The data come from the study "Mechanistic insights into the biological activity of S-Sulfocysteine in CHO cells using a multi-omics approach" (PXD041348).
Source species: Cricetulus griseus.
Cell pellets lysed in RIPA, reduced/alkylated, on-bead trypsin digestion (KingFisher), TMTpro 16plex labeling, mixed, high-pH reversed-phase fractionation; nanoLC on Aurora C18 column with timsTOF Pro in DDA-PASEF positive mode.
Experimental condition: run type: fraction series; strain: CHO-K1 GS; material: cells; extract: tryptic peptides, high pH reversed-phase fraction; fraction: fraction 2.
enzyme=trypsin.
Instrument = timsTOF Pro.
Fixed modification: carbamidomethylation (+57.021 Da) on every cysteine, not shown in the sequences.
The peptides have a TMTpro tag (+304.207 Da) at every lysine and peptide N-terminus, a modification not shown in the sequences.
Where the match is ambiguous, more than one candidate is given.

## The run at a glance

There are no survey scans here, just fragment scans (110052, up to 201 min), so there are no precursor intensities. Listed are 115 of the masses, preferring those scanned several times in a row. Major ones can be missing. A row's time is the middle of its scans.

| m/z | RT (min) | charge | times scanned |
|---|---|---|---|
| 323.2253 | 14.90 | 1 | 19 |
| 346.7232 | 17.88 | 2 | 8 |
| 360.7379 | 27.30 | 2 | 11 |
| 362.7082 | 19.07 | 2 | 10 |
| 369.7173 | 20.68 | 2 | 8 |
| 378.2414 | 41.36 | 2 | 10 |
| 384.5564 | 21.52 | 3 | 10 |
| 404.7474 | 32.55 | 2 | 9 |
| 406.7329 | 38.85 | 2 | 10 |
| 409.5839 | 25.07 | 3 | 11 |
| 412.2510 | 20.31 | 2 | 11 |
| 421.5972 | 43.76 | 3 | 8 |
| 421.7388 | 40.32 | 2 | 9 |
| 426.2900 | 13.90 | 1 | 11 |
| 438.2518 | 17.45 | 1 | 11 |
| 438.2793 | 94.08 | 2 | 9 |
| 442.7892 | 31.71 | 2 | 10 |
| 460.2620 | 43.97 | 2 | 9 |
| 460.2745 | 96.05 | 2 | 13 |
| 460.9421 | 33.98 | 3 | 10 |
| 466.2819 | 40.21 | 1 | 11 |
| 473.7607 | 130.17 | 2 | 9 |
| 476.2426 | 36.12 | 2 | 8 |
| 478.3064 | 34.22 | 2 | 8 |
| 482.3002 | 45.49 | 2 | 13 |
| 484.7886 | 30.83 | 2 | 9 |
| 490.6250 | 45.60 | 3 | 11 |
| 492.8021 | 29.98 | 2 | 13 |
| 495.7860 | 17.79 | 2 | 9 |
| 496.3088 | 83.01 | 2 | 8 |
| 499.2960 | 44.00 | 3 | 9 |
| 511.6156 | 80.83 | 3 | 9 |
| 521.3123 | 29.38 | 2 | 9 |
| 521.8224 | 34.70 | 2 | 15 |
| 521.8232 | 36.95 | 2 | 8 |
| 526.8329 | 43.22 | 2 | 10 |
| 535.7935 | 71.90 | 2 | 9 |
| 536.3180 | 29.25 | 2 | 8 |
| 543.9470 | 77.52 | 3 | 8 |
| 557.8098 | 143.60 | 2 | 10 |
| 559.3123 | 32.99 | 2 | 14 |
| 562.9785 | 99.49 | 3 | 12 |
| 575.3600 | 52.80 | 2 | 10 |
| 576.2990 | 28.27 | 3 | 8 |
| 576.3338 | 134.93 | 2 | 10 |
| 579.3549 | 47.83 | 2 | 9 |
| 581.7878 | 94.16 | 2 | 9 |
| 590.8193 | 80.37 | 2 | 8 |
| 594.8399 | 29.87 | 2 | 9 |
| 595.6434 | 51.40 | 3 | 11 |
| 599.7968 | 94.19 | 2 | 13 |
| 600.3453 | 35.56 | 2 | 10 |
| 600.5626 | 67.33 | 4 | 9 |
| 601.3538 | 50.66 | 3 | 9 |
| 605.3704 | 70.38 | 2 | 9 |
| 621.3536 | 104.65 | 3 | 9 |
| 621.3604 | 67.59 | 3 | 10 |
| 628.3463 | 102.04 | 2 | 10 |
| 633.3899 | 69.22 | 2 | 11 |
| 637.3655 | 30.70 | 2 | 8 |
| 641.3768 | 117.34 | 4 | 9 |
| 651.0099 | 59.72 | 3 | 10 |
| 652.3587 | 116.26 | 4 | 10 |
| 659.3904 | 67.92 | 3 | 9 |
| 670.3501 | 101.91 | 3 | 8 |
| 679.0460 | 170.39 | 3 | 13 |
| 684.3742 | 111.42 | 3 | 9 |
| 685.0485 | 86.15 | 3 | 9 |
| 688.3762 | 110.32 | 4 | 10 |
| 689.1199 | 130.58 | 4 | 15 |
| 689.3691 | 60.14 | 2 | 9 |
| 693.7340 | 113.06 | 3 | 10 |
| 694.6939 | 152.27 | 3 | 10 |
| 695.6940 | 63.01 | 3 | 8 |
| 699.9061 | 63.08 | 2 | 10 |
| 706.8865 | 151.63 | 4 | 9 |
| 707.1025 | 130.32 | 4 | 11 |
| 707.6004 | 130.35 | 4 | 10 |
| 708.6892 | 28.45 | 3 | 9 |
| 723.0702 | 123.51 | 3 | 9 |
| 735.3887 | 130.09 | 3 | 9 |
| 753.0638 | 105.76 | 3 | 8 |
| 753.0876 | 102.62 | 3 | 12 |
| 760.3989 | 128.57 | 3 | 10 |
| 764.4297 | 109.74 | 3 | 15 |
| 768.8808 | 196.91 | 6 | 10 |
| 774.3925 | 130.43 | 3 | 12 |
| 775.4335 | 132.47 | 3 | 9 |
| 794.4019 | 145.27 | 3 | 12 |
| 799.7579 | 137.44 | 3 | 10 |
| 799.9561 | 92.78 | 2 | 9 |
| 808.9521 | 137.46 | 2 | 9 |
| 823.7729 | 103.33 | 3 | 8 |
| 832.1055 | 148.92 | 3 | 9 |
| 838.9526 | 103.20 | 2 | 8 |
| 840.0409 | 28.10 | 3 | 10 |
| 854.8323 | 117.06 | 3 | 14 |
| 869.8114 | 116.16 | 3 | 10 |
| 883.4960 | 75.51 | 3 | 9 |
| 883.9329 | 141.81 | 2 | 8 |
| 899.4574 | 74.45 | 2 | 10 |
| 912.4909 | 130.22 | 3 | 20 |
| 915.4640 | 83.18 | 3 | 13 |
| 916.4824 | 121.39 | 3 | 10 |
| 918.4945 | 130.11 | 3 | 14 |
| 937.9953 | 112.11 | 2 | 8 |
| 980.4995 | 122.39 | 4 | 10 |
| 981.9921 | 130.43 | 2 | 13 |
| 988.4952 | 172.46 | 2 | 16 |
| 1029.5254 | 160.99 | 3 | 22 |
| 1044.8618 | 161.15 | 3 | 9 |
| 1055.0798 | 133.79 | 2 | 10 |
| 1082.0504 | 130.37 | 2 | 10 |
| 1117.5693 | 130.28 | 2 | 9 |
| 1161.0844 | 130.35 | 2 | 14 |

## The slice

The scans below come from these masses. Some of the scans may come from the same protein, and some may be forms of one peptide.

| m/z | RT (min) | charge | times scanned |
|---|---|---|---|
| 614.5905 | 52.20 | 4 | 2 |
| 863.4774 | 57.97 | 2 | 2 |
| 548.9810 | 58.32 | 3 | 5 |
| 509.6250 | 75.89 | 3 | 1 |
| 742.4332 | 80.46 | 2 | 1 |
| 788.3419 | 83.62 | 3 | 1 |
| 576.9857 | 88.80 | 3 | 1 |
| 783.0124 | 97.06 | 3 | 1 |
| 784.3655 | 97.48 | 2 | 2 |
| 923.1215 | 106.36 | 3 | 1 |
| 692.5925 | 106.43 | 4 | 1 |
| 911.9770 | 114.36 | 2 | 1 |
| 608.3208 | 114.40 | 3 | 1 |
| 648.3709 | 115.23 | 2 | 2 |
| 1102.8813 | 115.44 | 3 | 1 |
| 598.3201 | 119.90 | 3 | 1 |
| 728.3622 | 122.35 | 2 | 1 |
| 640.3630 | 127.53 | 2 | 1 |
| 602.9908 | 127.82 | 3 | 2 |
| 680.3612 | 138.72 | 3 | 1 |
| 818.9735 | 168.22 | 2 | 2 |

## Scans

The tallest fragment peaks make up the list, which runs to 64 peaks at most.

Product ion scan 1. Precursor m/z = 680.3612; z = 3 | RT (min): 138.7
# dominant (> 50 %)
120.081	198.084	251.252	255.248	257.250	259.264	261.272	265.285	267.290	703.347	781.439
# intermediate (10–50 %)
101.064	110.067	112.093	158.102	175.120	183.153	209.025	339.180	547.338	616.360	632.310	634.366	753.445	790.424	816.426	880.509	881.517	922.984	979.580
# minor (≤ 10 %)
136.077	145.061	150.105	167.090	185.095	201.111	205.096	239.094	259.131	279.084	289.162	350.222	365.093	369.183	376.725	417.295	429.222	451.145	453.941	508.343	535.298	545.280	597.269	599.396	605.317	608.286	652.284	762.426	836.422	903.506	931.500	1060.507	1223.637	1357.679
Leading candidate: IESFVVEDIASGAQNR, probability 99%
Protein: Antiviral innate immune response receptor RIG-I (H671_2g6034, A0A061IKY7)
Assignments:
120.081 imm F
175.120 y1
289.162 y2
545.280 y5
547.338 b2
616.360 b3-H2O
632.310 y6
634.366 b3
703.347 y7
753.445 a4
781.439 b4
816.426 y8
880.509 b5
979.580 b6
1060.507 y10
1223.637 b8

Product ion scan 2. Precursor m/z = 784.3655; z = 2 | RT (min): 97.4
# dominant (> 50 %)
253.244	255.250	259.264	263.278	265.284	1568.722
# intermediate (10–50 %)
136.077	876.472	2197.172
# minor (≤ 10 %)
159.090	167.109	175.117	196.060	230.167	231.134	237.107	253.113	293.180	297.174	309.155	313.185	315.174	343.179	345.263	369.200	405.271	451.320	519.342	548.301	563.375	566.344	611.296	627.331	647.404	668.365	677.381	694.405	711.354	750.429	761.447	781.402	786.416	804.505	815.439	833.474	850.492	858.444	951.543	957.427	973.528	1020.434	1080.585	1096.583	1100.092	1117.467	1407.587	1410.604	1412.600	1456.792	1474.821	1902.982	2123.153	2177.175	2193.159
Leading candidate: GADYMDCLYR, probability 90%
Protein: Cullin-2 (Cul2, G3HT32)
Assignments:
136.077 imm Y
175.117 y1
405.271 a2
548.301 b3
611.296 y4
711.354 b4
957.427 b6
1020.434 y7
1117.467 b7

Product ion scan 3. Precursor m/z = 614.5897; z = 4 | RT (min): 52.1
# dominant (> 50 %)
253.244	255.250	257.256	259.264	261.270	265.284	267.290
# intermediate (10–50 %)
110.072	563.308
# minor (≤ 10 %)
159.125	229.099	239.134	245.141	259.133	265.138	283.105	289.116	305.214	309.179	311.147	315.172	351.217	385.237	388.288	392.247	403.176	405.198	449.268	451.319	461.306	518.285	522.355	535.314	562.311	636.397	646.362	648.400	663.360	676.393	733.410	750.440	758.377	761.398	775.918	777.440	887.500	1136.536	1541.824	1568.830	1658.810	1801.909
Leading candidate: SGNLTEDDKHNNAK, probability 90%
Protein: Plastin-3 (PLS3, O88818)
Assignments:
110.072 imm H
305.214 cleaved tag
392.247 b1
449.268 b2
451.319 y1
522.355 y2
535.314 a3
563.308 b3
636.397 y3
648.400 a4
676.393 b4
733.410 y4-NH3
750.440 y4
775.918 b9-H2O++
777.440 b5
887.500 y5
1136.536 b8
1568.830 b9

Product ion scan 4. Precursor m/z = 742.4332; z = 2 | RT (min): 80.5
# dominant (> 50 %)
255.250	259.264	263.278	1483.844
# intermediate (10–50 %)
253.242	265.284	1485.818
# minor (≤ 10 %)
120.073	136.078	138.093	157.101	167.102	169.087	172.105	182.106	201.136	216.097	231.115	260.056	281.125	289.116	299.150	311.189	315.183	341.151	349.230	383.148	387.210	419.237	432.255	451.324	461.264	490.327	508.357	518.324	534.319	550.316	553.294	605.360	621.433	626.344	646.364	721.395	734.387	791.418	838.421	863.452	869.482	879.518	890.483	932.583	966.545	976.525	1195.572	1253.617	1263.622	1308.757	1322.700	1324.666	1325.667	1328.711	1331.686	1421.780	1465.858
Leading candidate: NVSEELGK, probability 90%
Protein: Antiviral innate immune response receptor RIG-I (H671_2g6034, A0A061IKY7)
Assignments:
451.324 y1
490.327 a2
518.324 b2
605.360 b3
621.433 y3
734.387 b4
863.452 b5
879.518 y5
966.545 y6
976.525 b6

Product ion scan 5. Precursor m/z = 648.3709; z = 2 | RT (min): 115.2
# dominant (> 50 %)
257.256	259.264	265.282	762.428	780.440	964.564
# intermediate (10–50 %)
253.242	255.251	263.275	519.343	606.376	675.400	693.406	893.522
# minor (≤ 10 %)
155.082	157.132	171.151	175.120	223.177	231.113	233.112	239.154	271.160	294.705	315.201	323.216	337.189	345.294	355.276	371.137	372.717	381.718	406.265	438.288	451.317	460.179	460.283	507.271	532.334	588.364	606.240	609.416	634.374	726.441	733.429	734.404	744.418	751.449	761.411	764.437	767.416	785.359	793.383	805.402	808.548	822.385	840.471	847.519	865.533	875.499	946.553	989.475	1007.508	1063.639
Leading candidate: TISSSLAVVD, probability 99%
Protein: Plastin-3 (PLS3, O88818)
Assignments:
233.112 y2
406.265 b1
519.343 b2
588.364 b3-H2O
606.376 b3
675.400 b4-H2O
693.406 b4
762.428 b5-H2O
780.440 b5
865.533 a6
875.499 b6-H2O
893.522 b6
946.553 b7-H2O
964.564 b7
1063.639 b8

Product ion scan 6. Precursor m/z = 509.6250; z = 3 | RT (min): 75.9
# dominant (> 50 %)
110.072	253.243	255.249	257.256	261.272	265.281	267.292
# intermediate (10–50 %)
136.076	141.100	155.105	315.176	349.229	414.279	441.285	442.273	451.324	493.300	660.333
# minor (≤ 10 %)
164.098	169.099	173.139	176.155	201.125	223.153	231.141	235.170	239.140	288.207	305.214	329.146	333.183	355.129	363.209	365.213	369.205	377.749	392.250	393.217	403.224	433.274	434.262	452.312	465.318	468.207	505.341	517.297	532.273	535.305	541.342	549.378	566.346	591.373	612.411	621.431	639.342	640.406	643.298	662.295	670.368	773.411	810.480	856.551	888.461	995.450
Leading candidate: HVVNIGAEDLR, probability 75%
Protein: Plastin-3 (PLS3, O88818), if the peptide is right
Assignments:
110.072 imm H
288.207 y2
305.214 cleaved tag
403.224 y3
414.279 a1
442.273 b1
532.273 y4
541.342 b2
612.411 a3
640.406 b3
643.298 y6-NH3
660.333 y6
773.411 y7

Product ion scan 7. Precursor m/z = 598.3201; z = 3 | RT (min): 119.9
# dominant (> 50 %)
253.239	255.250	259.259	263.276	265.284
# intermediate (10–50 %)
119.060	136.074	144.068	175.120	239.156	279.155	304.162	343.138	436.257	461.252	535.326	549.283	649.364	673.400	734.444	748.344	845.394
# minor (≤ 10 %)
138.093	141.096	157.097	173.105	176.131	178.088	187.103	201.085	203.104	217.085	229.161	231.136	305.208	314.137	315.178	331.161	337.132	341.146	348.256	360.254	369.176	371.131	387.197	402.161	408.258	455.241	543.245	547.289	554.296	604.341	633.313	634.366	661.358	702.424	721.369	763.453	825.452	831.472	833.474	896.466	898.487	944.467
Leading candidate: MVNLSVPDTIDER, probability 99%
Protein: a variant or close relative of Plastin-3 (PLS3, O88818)
Assignments:
175.120 y1
304.162 y2
402.161 y3-NH3
408.258 a1
436.257 b1
535.326 b2
633.313 y5
649.364 b3
748.344 y6
831.472 b5-H2O
845.394 y7
944.467 y8

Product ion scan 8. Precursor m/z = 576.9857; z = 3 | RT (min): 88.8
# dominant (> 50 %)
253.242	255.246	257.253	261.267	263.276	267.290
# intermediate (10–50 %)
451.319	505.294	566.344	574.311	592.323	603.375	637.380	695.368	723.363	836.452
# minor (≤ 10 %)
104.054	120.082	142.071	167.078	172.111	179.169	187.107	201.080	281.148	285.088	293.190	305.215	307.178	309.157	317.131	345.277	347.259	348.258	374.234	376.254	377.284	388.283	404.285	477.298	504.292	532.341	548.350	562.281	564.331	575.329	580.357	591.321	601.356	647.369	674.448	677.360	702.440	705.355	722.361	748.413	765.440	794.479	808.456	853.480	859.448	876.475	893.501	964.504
Leading candidate: AESMLQQADK, probability 99%
Protein: Plastin-3 (PLS3, O88818)
Assignments:
104.054 imm M
305.215 cleaved tag
348.258 a1
376.254 b1
451.319 y1
477.298 a2
505.294 b2
564.331 a3
566.344 y2
574.311 b3-H2O
592.323 b3
637.380 y3
677.360 y9++
695.368 a4
705.355 b4-H2O
723.363 b4
748.413 y4-NH3
765.440 y4
808.456 a5
836.452 b5
876.475 y5-NH3
893.501 y5
964.504 b6

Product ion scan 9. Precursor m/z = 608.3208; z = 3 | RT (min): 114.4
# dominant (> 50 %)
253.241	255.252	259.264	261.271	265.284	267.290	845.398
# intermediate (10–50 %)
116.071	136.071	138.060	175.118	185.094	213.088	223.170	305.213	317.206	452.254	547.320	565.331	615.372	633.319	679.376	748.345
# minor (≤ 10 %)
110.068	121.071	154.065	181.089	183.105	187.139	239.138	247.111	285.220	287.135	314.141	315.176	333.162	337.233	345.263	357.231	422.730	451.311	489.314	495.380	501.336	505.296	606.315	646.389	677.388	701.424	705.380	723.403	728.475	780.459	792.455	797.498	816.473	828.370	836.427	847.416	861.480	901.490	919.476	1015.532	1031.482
Leading candidate: M(ox)INLSVPDTIDER, probability 99%
Protein: Plastin-3 (PLS3, O88818)
Assignments:
175.118 y1
287.135 y2-NH3
305.213 cleaved tag
452.254 b1
501.336 b2-CH4SO
547.320 b2-H2O
565.331 b2
633.319 y5
679.376 b3
748.345 y6
792.455 b4
828.370 y7-NH3
845.398 y7
861.480 b5-H2O

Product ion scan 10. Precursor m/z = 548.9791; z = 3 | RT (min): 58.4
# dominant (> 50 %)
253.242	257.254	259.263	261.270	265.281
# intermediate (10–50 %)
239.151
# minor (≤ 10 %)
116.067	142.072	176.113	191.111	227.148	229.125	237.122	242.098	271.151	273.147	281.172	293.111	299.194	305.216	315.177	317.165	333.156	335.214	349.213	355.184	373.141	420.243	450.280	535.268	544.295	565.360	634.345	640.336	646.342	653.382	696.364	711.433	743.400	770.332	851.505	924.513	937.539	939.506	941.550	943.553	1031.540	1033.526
Leading candidate: unidentified

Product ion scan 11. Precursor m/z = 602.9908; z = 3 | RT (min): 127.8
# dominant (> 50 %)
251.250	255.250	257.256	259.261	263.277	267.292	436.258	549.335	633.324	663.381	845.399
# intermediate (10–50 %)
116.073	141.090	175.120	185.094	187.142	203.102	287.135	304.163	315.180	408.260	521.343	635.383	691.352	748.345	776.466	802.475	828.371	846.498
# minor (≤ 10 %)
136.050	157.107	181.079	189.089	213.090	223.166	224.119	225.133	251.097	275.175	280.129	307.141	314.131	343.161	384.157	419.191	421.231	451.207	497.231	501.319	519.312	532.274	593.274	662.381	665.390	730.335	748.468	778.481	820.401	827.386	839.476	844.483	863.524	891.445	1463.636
Compared with scan 9, the neutral mass is about 15.99 Da lighter. Recurring here: scan 9's y1, y5, y6 and y7. Shifted by that mass: scan 9's b1 to 436.258, b2 to 549.335, b3 to 663.381, b4 to 776.466.
Leading candidate: MINLSVPDTIDER, probability 99%
Protein: Plastin-3 (PLS3, O88818)
Assignments:
157.107 y1-H2O
175.120 y1
287.135 y2-NH3
304.163 y2
408.260 a1
419.191 y3
436.258 b1
521.343 a2
532.274 y4
549.335 b2
633.324 y5
635.383 a3
663.381 b3
730.335 y6-H2O
748.345 y6
748.468 a4
776.466 b4
827.386 y7-H2O
828.371 y7-NH3
845.399 y7

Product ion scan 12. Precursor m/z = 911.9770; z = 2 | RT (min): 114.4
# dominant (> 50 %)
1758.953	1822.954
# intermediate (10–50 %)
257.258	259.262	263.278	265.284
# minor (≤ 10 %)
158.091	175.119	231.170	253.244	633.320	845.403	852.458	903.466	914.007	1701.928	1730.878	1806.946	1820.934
The same neutral mass as scan 9, in a different charge state and at about the same time. Recurring here: that scan's y1, y5 and y7.
Leading candidate: M(ox)INLSVPDTIDER, probability 90%
Protein: Plastin-3 (PLS3, O88818)
Assignments:
158.091 y1-NH3
175.119 y1
633.320 y5
845.403 y7
903.466 precursor-NH3++
1822.954 precursor

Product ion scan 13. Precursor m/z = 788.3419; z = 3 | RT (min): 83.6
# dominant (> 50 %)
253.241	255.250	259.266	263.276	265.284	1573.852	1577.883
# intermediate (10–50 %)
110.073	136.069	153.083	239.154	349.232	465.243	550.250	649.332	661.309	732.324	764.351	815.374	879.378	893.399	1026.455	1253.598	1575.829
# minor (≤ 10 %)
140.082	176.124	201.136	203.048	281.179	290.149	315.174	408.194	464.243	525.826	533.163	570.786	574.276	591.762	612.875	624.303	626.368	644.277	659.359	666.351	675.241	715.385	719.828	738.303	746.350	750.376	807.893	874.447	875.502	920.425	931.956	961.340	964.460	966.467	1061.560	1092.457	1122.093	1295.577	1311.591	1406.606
Leading candidate: CPSDECGAGVFM(ox)ASHFDR, probability 99%
Protein: Ubiquitin-ribosomal protein eS31 fusion protein (Rps27a, A0A9J7EV49)
Assignments:
110.073 imm H
290.149 y2
465.243 b1
574.276 y4
591.762 y10++
644.277 y5-NH3
649.332 b3
661.309 y5
746.350 b4-H2O
764.351 b4
879.378 y7
893.399 b5
1026.455 y8
1092.457 b7-H2O
1253.598 y11

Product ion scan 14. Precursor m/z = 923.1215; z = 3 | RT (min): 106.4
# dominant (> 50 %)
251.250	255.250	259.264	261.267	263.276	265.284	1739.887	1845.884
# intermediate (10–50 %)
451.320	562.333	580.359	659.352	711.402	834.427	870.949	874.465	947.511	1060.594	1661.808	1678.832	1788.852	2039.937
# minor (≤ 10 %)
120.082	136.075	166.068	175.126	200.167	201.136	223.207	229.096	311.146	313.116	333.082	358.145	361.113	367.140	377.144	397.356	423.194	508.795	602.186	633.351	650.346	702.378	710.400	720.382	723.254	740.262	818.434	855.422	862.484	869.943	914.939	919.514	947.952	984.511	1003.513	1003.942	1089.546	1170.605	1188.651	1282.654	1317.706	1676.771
Leading candidate: QEASNLLQESNCSQYMEK, probability 99%
Protein: Cullin-2 (Cul2, G3HT32)
Assignments:
136.075 imm Y
451.320 y1
580.359 y2
633.351 b3
702.378 b4-H2O
711.402 y3
720.382 b4
834.427 b5
874.465 y4
919.514 a6
947.511 b6
984.511 y5-H2O
1060.594 b7
1089.546 y6
1188.651 b8
1317.706 b9
2039.937 b15-NH3

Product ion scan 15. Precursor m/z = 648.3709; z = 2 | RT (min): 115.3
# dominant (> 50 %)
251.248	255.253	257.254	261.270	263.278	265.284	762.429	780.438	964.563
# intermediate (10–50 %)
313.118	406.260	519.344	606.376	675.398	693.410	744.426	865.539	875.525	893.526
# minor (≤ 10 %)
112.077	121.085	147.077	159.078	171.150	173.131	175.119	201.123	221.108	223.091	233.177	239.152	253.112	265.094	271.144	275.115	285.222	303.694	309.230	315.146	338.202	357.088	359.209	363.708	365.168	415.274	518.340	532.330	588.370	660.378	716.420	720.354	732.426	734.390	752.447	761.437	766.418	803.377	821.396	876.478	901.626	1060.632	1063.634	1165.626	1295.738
The same precursor as scan 5 and at about the same time. Recurring here: scan 5's b1, b2, b3, b4, b5, b6, b7 and b8.
Leading candidate: TISSSLAVVD, probability 99%
Protein: Plastin-3 (PLS3, O88818)
Assignments:
406.260 b1
519.344 b2
588.370 b3-H2O
606.376 b3
675.398 b4-H2O
693.410 b4
752.447 a5
762.429 b5-H2O
780.438 b5
875.525 b6-H2O
893.526 b6
964.563 b7
1063.634 b8
1295.738 precursor

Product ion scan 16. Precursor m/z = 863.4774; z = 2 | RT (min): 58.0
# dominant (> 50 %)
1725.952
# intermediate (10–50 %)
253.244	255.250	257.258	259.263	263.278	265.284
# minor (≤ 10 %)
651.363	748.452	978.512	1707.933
Leading candidate: STASPTEPAEK, probability 60%
Protein: DNA mismatch repair protein MSH3 (Msh3, A0A9J7FHA3), if the peptide is right
Assignments:
651.363 b4
748.452 y4
978.512 b7
1725.952 precursor

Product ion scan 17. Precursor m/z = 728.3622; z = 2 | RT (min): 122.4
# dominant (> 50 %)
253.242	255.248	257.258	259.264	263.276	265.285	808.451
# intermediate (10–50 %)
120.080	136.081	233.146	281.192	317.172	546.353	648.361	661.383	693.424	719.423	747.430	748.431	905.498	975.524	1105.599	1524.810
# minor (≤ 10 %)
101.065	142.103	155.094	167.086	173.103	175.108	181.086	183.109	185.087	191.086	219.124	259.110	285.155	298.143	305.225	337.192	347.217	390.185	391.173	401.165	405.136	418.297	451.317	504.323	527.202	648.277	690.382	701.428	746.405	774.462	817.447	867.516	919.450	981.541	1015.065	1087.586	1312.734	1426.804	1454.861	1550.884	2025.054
Leading candidate: IQFDPAEMSN, probability 98%
Protein: Antiviral innate immune response receptor RIG-I (H671_2g6034, A0A061IKY7)
Assignments:
120.080 imm F
418.297 b1
546.353 b2
648.277 y6
693.424 b3
808.451 b4
905.498 b5
1087.586 b7-H2O
1105.599 b7

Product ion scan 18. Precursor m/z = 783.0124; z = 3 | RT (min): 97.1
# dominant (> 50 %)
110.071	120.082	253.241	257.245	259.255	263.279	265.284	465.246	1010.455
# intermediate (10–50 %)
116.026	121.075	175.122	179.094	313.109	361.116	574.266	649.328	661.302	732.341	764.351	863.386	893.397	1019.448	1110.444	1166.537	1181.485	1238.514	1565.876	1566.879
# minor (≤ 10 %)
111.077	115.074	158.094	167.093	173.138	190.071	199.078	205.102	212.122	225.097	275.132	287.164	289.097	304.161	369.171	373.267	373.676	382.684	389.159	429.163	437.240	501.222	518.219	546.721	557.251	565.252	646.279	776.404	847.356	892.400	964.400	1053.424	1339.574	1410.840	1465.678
Relative to scan 13, the neutral mass is about 15.99 Da lighter. Shared peaks include that scan's b1, b3, b4, b5, y4 and y5. Shifted by that mass: scan 13's y7 to 863.386, y8 to 1010.455.
Leading candidate: CPSDECGAGVFMASHFDR, probability 99%
Protein: Ubiquitin-ribosomal protein eS31 fusion protein (Rps27a, A0A9J7EV49)
Assignments:
110.071 imm H
120.082 imm F
158.094 y1-NH3
175.122 y1
225.097 internal SH
289.097 internal CGA
429.163 internal PSDE
465.246 b1
557.251 y4-NH3
574.266 y4
649.328 b3
661.302 y5
732.341 y6
764.351 b4
863.386 y7
893.397 b5
1010.455 y8
1053.424 b6
1110.444 b7
1166.537 y10
1181.485 b8
1238.514 b9

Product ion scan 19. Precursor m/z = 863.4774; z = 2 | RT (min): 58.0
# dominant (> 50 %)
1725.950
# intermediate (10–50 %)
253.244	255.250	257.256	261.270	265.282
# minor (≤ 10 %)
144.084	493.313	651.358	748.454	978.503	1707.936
Leading candidate: STASPTEPAEK, probability 60%
Protein: DNA mismatch repair protein MSH3 (Msh3, A0A9J7FHA3), if the peptide is right
Assignments:
651.358 b4
748.454 y4
978.503 b7
1725.950 precursor

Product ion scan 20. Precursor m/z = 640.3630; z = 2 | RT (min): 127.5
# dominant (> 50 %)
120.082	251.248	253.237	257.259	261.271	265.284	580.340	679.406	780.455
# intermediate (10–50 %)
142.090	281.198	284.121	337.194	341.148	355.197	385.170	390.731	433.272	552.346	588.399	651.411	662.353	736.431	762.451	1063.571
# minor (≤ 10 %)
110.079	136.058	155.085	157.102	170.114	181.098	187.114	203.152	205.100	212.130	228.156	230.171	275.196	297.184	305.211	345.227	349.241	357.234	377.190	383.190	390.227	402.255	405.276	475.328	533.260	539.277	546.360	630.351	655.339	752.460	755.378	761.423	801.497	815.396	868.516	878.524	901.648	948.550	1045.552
Leading candidate: QFVTPADVV, probability 98%
Protein: Plastin-3 (PLS3, O88818)
Assignments:
120.082 imm F
284.121 internal PAD
305.211 cleaved tag
383.190 internal PADV
385.170 internal TPAD
405.276 a1
433.272 b1
552.346 a2
580.340 b2
651.411 a3
679.406 b3
752.460 a4
762.451 b4-H2O
780.455 b4
948.550 b6
1045.552 b7-H2O
1063.571 b7

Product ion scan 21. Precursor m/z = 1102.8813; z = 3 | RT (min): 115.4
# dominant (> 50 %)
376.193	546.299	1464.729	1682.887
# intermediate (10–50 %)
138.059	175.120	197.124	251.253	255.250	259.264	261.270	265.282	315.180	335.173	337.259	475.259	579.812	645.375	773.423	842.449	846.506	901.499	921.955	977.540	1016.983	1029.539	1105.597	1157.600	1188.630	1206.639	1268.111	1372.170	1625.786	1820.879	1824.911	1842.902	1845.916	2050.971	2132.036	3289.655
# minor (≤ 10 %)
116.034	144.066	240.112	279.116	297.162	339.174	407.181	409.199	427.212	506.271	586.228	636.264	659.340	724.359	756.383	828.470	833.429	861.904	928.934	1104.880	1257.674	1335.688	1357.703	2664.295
Leading candidate: QVNSLMQTEECPVETVQQQQVAVSGGR, probability 99%
Protein: Serine incorporator 2 (Serinc2, A0A8C2MGG6)
Assignments:
175.120 y1
376.193 y4
475.259 y5
506.271 y10-H2O++
546.299 y6
645.375 y7
773.423 y8
833.429 y16-NH3++
846.506 b5
921.955 y17++
977.540 b6
1029.539 y10
1105.597 b7
1157.600 y11
1188.630 b8-H2O
1206.639 b8
1335.688 b9
1357.703 y13
1464.729 b10
1682.887 y16
1820.879 b13
1824.911 y17-H2O
1842.902 y17
2050.971 b15
2132.036 b16-H2O

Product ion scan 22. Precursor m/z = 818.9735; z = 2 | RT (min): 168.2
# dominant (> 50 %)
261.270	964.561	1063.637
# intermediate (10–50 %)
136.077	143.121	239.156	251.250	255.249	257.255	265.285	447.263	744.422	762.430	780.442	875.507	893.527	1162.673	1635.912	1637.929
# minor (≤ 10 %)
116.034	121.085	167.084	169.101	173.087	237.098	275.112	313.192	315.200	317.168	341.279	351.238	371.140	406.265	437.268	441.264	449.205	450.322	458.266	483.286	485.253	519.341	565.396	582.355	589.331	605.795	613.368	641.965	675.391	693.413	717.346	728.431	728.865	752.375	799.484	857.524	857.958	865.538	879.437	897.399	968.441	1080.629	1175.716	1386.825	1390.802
Against scan 5, the neutral mass is about 341.21 Da heavier. Shared peaks include scan 5's b1, b2, b4, b5, b6, b7 and b8.
Leading candidate: TISSSLAVVDLID, probability 99%
Protein: Plastin-3 (PLS3, O88818)
Assignments:
116.034 y1-H2O
406.265 b1
519.341 b2
675.391 b4-H2O
693.413 b4
744.422 y7
762.430 b5-H2O
780.442 b5
865.538 a6
875.507 b6-H2O
893.527 b6
964.561 b7
1063.637 b8
1390.802 b11

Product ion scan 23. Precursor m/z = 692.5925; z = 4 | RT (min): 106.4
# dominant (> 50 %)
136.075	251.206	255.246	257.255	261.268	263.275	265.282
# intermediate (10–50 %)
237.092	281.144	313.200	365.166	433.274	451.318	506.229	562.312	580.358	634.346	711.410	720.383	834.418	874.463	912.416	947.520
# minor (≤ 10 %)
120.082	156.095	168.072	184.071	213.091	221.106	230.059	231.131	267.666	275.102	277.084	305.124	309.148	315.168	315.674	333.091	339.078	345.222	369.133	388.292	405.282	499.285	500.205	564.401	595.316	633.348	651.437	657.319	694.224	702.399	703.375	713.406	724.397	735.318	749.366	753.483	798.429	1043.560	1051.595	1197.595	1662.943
The same neutral mass as scan 14, at another charge and at about the same time. The peaks in common include scan 14's b3, b4, b5, b6, y1, y2, y3 and y4.
Leading candidate: QEASNLLQESNCSQYMEK, probability 99%
Protein: Cullin-2 (Cul2, G3HT32)
Assignments:
136.075 imm Y
405.282 a1
433.274 b1
451.318 y1
562.312 b2
580.358 y2
633.348 b3
711.410 y3
720.383 b4
834.418 b5
874.463 y4
947.520 b6
1043.560 b7-NH3

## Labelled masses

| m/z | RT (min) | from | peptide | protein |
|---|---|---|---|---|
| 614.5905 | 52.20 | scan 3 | SGNLTEDDKHNNAK | PLS3 |
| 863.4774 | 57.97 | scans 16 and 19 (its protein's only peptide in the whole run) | STASPTEPAEK (uncertain) | Msh3, if the peptide is right (rests on one peptide) |
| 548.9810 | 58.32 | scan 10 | unassigned | - |
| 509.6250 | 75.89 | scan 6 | HVVNIGAEDLR (uncertain) | PLS3, if the peptide is right |
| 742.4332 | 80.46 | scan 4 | NVSEELGK | Antiviral innate immune response receptor RIG-I (A0A061IKY7) |
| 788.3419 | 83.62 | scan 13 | CPSDECGAGVFM(ox)ASHFDR | Rps27a |
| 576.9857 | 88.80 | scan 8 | AESMLQQADK | PLS3 |
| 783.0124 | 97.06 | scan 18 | CPSDECGAGVFMASHFDR | Rps27a |
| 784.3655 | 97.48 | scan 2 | GADYMDCLYR | Cul2 |
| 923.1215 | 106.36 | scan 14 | QEASNLLQESNCSQYMEK | Cul2 |
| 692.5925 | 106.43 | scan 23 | QEASNLLQESNCSQYMEK | Cul2 |
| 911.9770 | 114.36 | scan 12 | M(ox)INLSVPDTIDER | PLS3 |
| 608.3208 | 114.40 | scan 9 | M(ox)INLSVPDTIDER | PLS3 |
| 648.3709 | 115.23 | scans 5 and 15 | TISSSLAVVD | PLS3 |
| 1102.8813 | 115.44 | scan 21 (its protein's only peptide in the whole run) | QVNSLMQTEECPVETVQQQQVAVSGGR | Serinc2 (rests on one peptide) |
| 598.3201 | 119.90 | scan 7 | MVNLSVPDTIDER | a variant or close relative of PLS3 |
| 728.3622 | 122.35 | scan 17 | IQFDPAEMSN | Antiviral innate immune response receptor RIG-I (A0A061IKY7) |
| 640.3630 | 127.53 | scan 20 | QFVTPADVV | PLS3 |
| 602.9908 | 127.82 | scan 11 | MINLSVPDTIDER | PLS3 |
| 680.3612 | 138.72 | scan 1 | IESFVVEDIASGAQNR | Antiviral innate immune response receptor RIG-I (A0A061IKY7) |
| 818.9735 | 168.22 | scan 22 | TISSSLAVVDLID | PLS3 |

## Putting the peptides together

- Scans 1, 4 and 17: 3 peptides of Antiviral innate immune response receptor RIG-I (H671_2g6034, A0A061IKY7). These scans cover residues 494-501, 895-910 and 922-931 of its 931 residues.
- Scans 2, 14 and 23: 2 peptides of Cullin-2 (Cul2, G3HT32). These scans cover residues 97-106 and 221-238 of its 745 residues.
- Scans 3, 5, 7, 8, 9, 11, 12, 15, 20 and 22: 7 peptides of Plastin-3 (PLS3, O88818) or of its close relatives. Scan 6 may belong here too.